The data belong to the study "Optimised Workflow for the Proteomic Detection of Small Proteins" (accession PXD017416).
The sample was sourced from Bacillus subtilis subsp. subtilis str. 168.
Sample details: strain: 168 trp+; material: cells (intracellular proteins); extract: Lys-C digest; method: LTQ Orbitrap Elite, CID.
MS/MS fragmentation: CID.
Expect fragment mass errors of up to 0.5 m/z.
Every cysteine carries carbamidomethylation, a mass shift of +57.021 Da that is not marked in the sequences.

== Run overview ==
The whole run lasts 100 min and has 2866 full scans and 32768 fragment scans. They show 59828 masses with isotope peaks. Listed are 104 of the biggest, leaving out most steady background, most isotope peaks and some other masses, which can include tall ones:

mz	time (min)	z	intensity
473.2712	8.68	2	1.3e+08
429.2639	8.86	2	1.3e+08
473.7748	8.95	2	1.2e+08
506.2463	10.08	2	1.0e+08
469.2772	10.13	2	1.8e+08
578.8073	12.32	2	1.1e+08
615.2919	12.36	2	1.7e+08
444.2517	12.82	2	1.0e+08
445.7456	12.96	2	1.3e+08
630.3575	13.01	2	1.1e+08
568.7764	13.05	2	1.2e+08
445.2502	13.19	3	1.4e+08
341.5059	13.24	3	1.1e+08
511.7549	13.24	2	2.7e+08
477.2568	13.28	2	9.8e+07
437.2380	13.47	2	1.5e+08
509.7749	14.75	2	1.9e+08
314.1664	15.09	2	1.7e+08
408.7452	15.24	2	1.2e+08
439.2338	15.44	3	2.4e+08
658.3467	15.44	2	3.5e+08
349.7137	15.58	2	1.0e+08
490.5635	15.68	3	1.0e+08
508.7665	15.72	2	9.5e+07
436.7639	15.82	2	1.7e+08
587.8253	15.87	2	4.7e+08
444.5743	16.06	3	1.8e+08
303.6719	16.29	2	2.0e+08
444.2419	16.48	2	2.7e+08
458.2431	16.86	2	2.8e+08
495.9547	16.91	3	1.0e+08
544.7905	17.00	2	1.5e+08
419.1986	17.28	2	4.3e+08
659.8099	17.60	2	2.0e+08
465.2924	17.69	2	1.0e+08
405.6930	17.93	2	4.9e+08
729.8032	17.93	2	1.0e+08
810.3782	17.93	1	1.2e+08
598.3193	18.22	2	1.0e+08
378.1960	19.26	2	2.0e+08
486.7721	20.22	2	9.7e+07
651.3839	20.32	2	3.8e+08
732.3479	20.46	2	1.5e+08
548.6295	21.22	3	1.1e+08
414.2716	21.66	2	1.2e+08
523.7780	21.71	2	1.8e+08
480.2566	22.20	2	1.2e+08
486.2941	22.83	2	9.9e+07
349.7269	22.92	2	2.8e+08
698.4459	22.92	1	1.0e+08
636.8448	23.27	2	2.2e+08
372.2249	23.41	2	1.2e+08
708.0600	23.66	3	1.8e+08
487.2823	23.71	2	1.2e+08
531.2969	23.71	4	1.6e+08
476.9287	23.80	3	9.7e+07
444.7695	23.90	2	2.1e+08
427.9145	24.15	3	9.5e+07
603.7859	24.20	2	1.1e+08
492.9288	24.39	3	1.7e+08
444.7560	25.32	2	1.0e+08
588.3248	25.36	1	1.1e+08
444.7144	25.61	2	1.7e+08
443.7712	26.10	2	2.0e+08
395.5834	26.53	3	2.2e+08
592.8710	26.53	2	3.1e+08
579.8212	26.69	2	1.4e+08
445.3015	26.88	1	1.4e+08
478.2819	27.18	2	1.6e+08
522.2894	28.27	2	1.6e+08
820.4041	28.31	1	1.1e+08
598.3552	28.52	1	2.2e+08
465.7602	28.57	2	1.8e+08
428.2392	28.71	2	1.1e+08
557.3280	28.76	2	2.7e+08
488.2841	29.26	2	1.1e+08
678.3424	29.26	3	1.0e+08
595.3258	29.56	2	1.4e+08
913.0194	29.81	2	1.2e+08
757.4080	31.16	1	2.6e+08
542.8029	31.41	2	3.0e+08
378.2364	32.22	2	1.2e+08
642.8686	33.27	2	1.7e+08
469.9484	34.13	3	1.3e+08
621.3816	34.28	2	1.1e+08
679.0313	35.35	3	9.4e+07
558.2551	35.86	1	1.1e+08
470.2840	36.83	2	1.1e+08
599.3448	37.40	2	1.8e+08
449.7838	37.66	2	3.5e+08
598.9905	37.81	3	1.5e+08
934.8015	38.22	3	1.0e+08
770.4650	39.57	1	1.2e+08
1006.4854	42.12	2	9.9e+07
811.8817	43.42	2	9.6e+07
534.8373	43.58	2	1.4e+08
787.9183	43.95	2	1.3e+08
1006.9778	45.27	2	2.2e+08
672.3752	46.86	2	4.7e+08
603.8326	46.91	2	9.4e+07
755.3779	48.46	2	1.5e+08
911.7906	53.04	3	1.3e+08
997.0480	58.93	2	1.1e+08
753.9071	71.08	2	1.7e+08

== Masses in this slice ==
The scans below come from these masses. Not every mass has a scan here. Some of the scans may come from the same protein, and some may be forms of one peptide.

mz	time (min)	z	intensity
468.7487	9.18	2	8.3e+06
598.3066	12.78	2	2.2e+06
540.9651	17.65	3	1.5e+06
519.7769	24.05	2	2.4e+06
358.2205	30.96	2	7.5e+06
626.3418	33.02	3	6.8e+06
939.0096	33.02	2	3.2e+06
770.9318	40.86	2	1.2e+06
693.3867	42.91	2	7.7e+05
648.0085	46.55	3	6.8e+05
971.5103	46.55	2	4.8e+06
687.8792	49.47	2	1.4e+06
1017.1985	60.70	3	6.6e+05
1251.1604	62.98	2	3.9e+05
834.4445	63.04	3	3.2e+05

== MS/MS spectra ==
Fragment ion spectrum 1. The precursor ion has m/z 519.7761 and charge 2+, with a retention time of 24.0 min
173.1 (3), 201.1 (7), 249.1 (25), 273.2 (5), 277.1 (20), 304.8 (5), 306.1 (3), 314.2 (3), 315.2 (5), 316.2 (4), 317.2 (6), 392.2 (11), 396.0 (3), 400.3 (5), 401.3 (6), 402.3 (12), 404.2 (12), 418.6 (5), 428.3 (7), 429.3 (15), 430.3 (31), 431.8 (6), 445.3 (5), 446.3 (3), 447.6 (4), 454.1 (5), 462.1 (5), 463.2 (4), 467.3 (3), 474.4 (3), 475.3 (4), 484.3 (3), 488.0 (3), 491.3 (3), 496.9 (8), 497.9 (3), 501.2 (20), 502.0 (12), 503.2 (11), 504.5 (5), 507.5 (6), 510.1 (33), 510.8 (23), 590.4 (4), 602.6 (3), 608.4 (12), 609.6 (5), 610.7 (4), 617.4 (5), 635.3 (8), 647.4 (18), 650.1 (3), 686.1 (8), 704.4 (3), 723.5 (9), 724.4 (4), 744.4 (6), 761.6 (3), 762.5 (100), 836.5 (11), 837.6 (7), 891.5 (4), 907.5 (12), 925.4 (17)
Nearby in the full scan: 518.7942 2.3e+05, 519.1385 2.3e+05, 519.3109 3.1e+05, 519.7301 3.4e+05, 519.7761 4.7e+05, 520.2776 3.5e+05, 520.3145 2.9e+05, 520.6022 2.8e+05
Peaks accounted for: 249.1 a2, 277.1 b2, 317.2 y3, 392.2 b3, 404.2 y4, 590.4 y6, 635.3 b6, 647.4 y7, 704.4 b7-H2O, 744.4 y8-H2O, 762.5 y8, 907.5 b9, 925.4 y9
Candidate peptides:
1. IYDGSVSGKL (near certain)

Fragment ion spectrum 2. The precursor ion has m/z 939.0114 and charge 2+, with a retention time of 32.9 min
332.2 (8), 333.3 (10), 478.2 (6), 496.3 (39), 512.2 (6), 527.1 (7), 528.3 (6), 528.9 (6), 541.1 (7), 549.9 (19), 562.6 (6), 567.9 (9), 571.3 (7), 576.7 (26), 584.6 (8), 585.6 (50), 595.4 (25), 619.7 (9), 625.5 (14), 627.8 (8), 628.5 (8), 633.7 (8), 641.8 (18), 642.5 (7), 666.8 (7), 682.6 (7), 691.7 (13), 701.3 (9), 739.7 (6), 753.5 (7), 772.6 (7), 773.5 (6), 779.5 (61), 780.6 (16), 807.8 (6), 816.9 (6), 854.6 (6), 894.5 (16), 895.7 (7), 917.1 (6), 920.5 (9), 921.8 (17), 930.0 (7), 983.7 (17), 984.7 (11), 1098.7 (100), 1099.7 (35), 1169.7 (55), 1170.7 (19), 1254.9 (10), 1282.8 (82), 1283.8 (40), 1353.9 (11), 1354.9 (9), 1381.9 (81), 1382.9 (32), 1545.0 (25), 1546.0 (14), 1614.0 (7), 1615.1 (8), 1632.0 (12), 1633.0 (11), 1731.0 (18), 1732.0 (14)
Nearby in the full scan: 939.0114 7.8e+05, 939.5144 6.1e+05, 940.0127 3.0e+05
Peaks accounted for: 333.3 y3, 496.3 y4, 512.2 y9^2+, 549.9 b10^2+, 585.6 b11^2+, 595.4 y5, 625.5 b6, 691.7 b13^2+, 753.5 b7, 779.5 y7, 780.6 y7 M+1, 854.6 b8, 894.5 y8, 930.0 p-H2O^2+, 983.7 b9, 984.7 b9 M+1, 1098.7 b10, 1099.7 b10 M+1, 1169.7 b11, 1170.7 b11 M+1, 1282.8 b12, 1283.8 b12 M+1, 1381.9 b13, 1382.9 b13 M+1, 1545.0 b14, 1546.0 b14 M+1, 1614.0 b15-H2O, 1615.1 b15-NH3, 1632.0 b15, 1633.0 b15 M+1, 1731.0 b16, 1732.0 b16 M+1
Candidate peptides:
1. LANVARQTEDAIVYSVK (near certain)

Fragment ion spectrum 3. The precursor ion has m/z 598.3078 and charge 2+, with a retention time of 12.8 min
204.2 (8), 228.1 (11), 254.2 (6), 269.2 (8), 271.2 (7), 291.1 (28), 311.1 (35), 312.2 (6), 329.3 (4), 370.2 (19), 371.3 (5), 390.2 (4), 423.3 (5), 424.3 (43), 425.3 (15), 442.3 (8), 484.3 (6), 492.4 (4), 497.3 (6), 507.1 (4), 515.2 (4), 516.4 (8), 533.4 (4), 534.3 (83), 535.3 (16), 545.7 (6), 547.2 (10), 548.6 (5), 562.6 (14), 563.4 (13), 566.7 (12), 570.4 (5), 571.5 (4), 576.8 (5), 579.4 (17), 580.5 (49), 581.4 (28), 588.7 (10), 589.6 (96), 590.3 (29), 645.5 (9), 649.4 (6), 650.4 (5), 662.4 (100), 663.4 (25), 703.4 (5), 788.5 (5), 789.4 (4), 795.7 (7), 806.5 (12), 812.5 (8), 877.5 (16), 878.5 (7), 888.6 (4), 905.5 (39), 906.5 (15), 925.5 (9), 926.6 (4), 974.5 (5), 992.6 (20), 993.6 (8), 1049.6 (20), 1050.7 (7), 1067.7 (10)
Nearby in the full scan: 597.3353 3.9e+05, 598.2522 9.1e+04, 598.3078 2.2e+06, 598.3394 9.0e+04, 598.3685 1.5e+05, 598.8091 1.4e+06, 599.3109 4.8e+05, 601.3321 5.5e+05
Peaks accounted for: 204.2 y2, 254.2 b2-NH3, 271.2 b2, 291.1 y3, 390.2 y4, 534.3 y6, 535.3 y6 M+1, 547.2 b4, 589.6 p-H2O^2+, 649.4 y7, 662.4 b5, 663.4 b5 M+1, 788.5 b7-H2O, 806.5 b7, 812.5 y8, 877.5 a8, 888.6 b8-NH3, 905.5 b8, 906.5 b8 M+1, 925.5 y9, 926.6 y9 M+1, 974.5 b9-H2O, 992.6 b9, 993.6 b9 M+1, 1049.6 b10, 1050.7 b10 M+1
Candidate peptides:
1. NRIYDGSVSGK (near certain)

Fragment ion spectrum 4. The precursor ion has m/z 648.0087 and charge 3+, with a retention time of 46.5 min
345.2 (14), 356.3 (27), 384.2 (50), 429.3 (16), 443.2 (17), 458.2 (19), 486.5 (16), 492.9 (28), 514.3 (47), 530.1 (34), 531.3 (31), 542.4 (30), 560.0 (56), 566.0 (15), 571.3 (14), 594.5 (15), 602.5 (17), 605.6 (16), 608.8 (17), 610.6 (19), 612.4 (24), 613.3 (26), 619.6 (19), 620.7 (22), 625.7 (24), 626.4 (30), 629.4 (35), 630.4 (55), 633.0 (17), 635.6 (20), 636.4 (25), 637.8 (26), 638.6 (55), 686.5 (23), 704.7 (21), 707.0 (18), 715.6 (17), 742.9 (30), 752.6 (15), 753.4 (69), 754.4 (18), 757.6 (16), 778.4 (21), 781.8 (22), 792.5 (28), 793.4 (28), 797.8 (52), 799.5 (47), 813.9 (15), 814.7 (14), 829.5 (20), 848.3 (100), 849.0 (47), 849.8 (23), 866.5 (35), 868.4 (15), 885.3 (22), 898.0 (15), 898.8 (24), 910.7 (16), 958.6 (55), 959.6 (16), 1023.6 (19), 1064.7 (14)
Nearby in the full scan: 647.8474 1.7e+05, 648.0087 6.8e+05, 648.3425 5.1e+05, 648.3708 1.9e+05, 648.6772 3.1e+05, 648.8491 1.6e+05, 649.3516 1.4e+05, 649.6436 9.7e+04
Peaks accounted for: 345.2 y3, 384.2 b4-H2O, 443.2 b8^2+, 458.2 y4, 492.9 b9^2+, 571.3 y5, 686.5 b12^2+, 707.0 y12^2+, 742.9 b13^2+, 799.5 b14^2+, 829.5 y7, 849.0 b15^2+, 958.6 y8, 959.6 y8 M+1
Candidate peptides:
1. NESAQLNQVEEELIVVK (near certain)

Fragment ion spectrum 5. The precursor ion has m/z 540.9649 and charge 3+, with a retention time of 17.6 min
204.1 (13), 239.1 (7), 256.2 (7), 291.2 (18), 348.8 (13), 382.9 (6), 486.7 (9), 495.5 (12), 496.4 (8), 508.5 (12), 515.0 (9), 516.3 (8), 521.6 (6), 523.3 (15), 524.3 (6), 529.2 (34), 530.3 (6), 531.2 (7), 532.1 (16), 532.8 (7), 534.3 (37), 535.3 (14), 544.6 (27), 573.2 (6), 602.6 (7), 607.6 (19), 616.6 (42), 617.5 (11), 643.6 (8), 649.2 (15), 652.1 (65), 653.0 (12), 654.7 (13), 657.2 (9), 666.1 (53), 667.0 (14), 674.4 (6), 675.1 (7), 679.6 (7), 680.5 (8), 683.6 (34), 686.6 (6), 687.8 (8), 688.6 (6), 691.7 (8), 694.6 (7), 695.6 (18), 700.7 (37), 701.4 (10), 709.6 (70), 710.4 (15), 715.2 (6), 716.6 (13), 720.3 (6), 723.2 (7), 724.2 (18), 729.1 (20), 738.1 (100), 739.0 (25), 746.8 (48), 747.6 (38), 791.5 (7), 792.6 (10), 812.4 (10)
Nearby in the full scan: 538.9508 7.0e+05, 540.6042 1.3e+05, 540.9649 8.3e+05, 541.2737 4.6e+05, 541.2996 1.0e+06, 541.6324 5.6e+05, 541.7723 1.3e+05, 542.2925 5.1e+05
Compared with scan 3, the neutral mass is about 425.27 Da heavier. Recurring here: that scan's y2, y3, y6, y7 and y8.
Peaks accounted for: 204.1 y2, 256.2 b2, 291.2 y3, 348.8 b6^2+, 516.3 y6-H2O, 523.3 b5-NH3, 524.3 b5-NH3 M+1, 534.3 y6, 535.3 y6 M+1, 544.6 b9^2+, 607.6 b11-H2O^2+, 616.6 b11^2+, 649.2 y7, 666.1 b12^2+, 683.6 y13^2+, 709.6 b13^2+, 729.1 b14-H2O^2+, 738.1 b14^2+, 791.5 b7-H2O, 812.4 y8
Candidate peptides:
1. VRIGNRIYDGSVSGK (near certain)

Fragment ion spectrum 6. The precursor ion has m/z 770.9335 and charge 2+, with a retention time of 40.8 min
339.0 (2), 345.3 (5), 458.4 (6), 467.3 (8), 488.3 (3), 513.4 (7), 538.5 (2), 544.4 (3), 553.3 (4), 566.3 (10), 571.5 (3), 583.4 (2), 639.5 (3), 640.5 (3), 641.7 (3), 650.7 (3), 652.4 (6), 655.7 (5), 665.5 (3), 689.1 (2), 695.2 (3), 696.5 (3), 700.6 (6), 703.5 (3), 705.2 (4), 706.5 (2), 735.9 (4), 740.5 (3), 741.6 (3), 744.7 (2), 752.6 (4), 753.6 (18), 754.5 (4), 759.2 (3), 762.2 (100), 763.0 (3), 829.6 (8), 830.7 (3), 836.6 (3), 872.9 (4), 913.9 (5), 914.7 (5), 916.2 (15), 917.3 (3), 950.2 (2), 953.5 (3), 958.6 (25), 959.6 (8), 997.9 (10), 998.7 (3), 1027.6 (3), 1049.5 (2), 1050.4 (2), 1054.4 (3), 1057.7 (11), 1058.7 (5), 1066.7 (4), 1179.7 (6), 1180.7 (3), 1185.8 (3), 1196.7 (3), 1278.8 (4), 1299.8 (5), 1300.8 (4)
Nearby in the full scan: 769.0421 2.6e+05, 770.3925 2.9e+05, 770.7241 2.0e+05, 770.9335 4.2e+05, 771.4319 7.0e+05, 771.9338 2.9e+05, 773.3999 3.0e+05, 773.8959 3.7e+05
Relative to scan 4, this peptide measures about 401.15 Da lighter. Shared peaks include that scan's y3, y4, y5, y7 and y8.
Peaks accounted for: 345.3 y3, 458.4 y4, 467.3 b4-NH3, 566.3 b5-NH3, 571.5 y5, 583.4 b5, 700.6 y6, 762.2 p-H2O^2+, 829.6 y7, 830.7 y7 M+1, 953.5 b8-NH3, 958.6 y8, 959.6 y8 M+1, 1057.7 y9, 1058.7 y9 M+1, 1179.7 b10-NH3, 1180.7 b10-NH3 M+1, 1185.8 y10, 1196.7 b10, 1278.8 b11-NH3, 1299.8 y11, 1300.8 y11 M+1
Candidate peptides:
1. QLNQVEEELIVVK (near certain)

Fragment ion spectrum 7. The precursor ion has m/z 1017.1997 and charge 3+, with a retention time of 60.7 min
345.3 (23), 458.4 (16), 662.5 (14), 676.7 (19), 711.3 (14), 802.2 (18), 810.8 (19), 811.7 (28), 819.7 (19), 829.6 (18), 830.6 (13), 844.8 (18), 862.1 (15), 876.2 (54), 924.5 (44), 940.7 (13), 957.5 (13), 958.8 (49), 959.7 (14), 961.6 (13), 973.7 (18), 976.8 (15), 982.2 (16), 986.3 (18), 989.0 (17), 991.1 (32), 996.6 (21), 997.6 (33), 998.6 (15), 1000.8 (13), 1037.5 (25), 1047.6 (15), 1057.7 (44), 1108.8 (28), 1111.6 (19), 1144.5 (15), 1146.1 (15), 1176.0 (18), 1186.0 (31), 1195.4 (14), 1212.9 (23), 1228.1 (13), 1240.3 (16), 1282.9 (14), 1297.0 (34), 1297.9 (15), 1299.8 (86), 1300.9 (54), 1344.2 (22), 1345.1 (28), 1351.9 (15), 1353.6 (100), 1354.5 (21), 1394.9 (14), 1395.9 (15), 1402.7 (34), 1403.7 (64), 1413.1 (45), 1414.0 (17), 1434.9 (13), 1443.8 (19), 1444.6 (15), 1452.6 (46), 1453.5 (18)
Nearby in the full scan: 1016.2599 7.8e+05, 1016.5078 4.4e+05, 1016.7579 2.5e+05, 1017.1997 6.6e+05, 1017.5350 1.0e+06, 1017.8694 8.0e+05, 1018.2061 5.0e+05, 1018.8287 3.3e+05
Relative to scan 4, the neutral mass is about 1107.57 Da heavier. Shared peaks include that scan's y3, y4, y7 and y8. Shifted by that mass, divided by the ion's charge: scan 4's b12^2+ to 1240.3 (b22^2+ here), b13^2+ to 1297.0 (b23^2+ here), b14^2+ to 1353.6 (b24^2+ here), b15^2+ to 1402.7 (b25^2+ here).
Peaks accounted for: 345.3 y3, 458.4 y4, 662.5 b6, 676.7 b12^2+, 819.7 b15^2+, 829.6 y7, 876.2 b16^2+, 924.5 b8, 940.7 y8-H2O, 958.8 y8, 959.7 y8 M+1, 1037.5 b9, 1057.7 y9, 1108.8 b10, 1176.0 b21^2+, 1186.0 y10, 1240.3 b22^2+, 1297.0 b23^2+, 1299.8 y11, 1300.9 y11 M+1, 1351.9 b12, 1353.6 b24^2+, 1394.9 y12-H2O, 1395.9 y12-NH3, 1402.7 b25^2+, 1413.1 y12, 1414.0 y12 M+1, 1452.6 b26^2+
Candidate peptides:
1. RYASALFDIANESAQLNQVEEELIVVK (near certain)

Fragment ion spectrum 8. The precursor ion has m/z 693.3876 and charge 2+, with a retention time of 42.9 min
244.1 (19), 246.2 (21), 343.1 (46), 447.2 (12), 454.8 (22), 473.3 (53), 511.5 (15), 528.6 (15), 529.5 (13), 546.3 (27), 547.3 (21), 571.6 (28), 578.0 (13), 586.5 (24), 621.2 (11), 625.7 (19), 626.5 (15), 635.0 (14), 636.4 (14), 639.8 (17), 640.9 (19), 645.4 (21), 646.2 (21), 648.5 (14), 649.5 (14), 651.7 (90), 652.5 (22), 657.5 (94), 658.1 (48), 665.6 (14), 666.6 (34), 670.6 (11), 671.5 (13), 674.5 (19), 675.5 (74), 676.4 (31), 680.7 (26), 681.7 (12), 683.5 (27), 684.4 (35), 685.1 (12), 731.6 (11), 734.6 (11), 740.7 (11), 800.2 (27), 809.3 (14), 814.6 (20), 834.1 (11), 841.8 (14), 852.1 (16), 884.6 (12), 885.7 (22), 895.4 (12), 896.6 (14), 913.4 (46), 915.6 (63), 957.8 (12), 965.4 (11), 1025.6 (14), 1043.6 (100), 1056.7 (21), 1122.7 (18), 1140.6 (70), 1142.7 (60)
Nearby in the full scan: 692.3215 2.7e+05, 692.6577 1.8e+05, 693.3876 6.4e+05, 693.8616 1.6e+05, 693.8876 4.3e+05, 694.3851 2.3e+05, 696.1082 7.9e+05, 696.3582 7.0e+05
Peaks accounted for: 244.1 b2, 246.2 y2, 343.1 b3, 473.3 y5, 586.5 y6, 636.4 y12^2+, 684.4 p-H2O^2+, 814.6 y8, 895.4 b8-H2O, 913.4 b8, 915.6 y9, 1025.6 y10-H2O, 1043.6 y10, 1140.6 b11, 1142.7 y11
Candidate peptides:
1. NEVQTDLIGGIKV (near certain)

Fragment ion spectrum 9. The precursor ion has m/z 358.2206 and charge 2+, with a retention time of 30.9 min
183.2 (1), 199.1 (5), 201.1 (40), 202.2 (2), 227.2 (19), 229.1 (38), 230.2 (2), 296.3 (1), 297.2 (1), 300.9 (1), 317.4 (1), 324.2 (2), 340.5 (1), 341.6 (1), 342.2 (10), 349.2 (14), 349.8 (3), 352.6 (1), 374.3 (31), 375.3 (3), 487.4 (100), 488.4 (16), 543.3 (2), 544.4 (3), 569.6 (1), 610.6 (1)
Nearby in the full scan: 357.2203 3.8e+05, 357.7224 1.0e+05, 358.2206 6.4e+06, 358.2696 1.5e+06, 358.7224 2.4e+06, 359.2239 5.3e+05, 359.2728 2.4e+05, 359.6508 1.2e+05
Peaks accounted for: 201.1 a2, 229.1 b2, 324.2 b3-H2O, 342.2 b3, 349.2 p-H2O^2+, 374.3 y4, 375.3 y4 M+1, 487.4 y5, 488.4 y5 M+1
Candidate peptides:
1. DLLGGLK (toss-up)
2. DLIGGIK (toss-up)

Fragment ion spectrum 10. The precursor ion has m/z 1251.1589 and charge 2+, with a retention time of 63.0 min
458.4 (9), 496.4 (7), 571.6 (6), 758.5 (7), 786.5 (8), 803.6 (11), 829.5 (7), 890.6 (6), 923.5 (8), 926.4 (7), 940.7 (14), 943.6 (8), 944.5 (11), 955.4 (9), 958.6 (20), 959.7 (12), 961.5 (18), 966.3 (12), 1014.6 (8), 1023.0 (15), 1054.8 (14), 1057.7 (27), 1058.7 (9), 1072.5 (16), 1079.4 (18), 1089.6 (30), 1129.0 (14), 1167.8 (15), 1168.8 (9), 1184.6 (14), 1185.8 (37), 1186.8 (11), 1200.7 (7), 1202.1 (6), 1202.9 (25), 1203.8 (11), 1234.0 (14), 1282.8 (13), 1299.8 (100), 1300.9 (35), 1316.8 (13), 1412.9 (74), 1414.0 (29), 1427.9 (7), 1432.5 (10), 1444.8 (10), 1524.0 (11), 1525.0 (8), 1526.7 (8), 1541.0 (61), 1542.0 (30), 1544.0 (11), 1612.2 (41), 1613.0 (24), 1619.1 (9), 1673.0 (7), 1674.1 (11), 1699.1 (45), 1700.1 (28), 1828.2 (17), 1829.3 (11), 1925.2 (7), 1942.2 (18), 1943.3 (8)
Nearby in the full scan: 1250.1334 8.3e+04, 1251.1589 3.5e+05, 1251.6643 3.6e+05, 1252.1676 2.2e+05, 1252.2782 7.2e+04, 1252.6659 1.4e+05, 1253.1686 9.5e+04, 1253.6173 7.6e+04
Against scan 7, the neutral mass is about 548.27 Da lighter. Recurring here: that scan's y4, y7, y8, y9, y10, y11 and y12. Moved by the same mass: that scan's b12 to 803.6 (b7 here).
Peaks accounted for: 458.4 y4, 571.6 y5, 786.5 b7-NH3, 803.6 b7, 829.5 y7, 890.6 b8, 940.7 y8-H2O, 943.6 b9-H2O, 944.5 b9-NH3, 958.6 y8, 959.7 y8 M+1, 961.5 b9, 1054.8 y19-H2O^2+, 1057.7 y9, 1058.7 y9 M+1, 1072.5 b10-NH3, 1089.6 b10, 1167.8 y10-H2O, 1168.8 y10-H2O M+1, 1185.8 y10, 1186.8 y10 M+1, 1202.9 b11, 1203.8 b11 M+1, 1282.8 y11-NH3, 1299.8 y11, 1300.9 y11 M+1, 1316.8 b12, 1412.9 y12, 1414.0 y12 M+1, 1427.9 b13-NH3, 1444.8 b13, 1524.0 y13-NH3, 1525.0 y13-NH3 M+1, 1526.7 b14-NH3, 1541.0 y13, 1542.0 y13 M+1, 1544.0 b14, 1612.2 y14, 1613.0 y14 M+1, 1673.0 b15, 1699.1 y15, 1700.1 y15 M+1, 1828.2 y16, 1829.3 y16 M+1, 1925.2 y17-NH3, 1942.2 y17, 1943.3 y17 M+1
Candidate peptides:
1. LFDIANESAQLNQVEEELIVVK (near certain)

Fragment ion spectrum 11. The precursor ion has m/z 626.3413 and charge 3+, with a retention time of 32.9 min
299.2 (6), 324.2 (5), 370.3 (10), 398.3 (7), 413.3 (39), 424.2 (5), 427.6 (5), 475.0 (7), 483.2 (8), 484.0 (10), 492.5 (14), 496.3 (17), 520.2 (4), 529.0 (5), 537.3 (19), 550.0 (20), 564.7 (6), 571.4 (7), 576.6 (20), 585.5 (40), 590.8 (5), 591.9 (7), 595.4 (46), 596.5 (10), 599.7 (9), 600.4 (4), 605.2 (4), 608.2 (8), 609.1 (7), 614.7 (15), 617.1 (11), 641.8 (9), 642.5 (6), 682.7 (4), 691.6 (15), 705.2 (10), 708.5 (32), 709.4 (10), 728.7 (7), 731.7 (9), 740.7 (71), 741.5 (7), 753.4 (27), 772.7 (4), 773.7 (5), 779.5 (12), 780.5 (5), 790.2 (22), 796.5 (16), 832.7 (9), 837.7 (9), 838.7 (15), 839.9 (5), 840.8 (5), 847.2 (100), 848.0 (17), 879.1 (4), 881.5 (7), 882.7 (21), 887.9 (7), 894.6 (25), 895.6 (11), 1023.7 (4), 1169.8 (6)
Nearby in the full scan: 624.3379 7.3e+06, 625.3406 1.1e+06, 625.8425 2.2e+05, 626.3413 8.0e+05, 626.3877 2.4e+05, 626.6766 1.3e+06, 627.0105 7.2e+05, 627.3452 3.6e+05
Same neutral mass as scan 2, in a different charge state and at about the same time. The peaks in common include scan 2's b10^2+, b11, b11^2+, b13^2+, y4, y5, y7 and y8.
Peaks accounted for: 299.2 b3, 370.3 a4, 398.3 b4, 492.5 b9^2+, 496.3 y4, 550.0 b10^2+, 585.5 b11^2+, 595.4 y5, 596.5 y5 M+1, 641.8 b12^2+, 691.6 b13^2+, 705.2 y12^2+, 708.5 y6, 709.4 y6 M+1, 740.7 y13^2+, 753.4 b7, 779.5 y7, 780.5 y7 M+1, 790.2 y14^2+, 847.2 y15^2+, 882.7 y16^2+, 894.6 y8, 895.6 y8 M+1, 1023.7 y9, 1169.8 b11
Candidate peptides:
1. LANVARQTEDAIVYSVK (near certain)

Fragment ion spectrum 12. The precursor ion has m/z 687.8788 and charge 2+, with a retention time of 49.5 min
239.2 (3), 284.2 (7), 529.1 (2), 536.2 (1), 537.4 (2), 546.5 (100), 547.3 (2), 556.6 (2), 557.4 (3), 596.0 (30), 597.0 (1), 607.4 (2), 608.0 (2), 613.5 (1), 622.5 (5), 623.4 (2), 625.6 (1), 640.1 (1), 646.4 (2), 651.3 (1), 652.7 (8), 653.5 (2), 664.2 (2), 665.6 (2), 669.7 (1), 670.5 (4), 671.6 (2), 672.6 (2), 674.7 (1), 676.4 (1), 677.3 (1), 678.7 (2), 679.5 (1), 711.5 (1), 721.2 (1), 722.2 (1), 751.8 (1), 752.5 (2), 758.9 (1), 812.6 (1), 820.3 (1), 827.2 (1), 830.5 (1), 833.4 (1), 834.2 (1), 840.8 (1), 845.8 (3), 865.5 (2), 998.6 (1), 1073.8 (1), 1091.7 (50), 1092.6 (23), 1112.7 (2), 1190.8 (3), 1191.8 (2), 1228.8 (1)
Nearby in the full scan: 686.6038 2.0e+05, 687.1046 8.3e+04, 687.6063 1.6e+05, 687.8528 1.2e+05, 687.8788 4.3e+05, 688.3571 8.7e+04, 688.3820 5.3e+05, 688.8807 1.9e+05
Peaks accounted for: 284.2 b3, 546.5 y9^2+, 596.0 y10^2+, 623.4 b6, 652.7 y11^2+, 752.5 y6, 865.5 y7, 1091.7 y9, 1092.6 y9 M+1, 1190.8 y10, 1191.8 y10 M+1
Candidate peptides:
1. AIVPELTDEFIK (near certain)

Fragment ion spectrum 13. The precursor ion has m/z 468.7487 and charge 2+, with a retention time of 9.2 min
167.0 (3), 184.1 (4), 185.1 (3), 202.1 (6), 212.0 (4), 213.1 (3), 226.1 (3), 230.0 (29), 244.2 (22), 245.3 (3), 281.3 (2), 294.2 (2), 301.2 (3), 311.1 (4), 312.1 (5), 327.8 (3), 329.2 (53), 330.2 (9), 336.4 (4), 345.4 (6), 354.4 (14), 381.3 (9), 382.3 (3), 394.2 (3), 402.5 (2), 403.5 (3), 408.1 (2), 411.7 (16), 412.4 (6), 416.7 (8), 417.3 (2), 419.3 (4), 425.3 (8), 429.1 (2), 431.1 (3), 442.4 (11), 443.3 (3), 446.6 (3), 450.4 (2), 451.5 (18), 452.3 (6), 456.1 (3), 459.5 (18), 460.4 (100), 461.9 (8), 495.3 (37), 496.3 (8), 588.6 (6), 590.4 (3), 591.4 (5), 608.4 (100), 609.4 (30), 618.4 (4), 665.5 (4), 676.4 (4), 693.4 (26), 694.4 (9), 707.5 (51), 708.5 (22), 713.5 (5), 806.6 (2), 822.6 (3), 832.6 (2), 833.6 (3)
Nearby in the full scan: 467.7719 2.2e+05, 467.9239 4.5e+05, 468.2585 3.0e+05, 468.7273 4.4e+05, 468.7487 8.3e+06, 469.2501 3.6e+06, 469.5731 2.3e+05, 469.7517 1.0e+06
Peaks accounted for: 202.1 a2, 212.0 b2-H2O, 230.0 b2, 244.2 y2, 301.2 a3, 311.1 b3-H2O, 312.1 b3-NH3, 329.2 b3, 354.4 y6^2+, 381.3 y3, 382.3 y3 M+1, 411.7 y7^2+, 425.3 b4-NH3, 459.5 p-H2O^2+, 495.3 y4, 496.3 y4 M+1, 591.4 y5-NH3, 608.4 y5, 609.4 y5 M+1, 676.4 b6-NH3, 693.4 b6, 694.4 b6 M+1, 707.5 y6, 708.5 y6 M+1
Candidate peptides:
1. NDVLNHPK (near certain)

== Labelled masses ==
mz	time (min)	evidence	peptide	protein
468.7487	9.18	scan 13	NDVLNHPK	atpH
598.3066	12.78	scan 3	NRIYDGSVSGK	atpH
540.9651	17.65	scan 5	VRIGNRIYDGSVSGK	atpH
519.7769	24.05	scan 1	IYDGSVSGKL	atpH
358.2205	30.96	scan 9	DLLGGLK (I or L uncertain)	atpH (or a close relative)
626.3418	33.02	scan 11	LANVARQTEDAIVYSVK	atpH
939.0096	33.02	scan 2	LANVARQTEDAIVYSVK	atpH
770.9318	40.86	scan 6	QLNQVEEELIVVK	atpH
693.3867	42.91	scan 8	NEVQTDLIGGIKV	atpH
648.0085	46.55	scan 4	NESAQLNQVEEELIVVK	atpH
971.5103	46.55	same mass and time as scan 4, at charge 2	NESAQLNQVEEELIVVK	atpH
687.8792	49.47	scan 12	AIVPELTDEFIK	atpH
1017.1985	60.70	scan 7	RYASALFDIANESAQLNQVEEELIVVK	atpH
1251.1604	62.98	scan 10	LFDIANESAQLNQVEEELIVVK	atpH
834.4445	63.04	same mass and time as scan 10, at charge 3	LFDIANESAQLNQVEEELIVVK	atpH

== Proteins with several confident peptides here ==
- Scans 1, 2, 3, 4, 5, 6, 7, 8, 9, 10, 11, 12 and 13: 12 peptides of ATP synthase subunit delta (atpH, P37811). These scans cover residues 9-35, 45-52, 87-115 and 142-169 of its 181 residues. 1 of the peptides could also come from a close relative.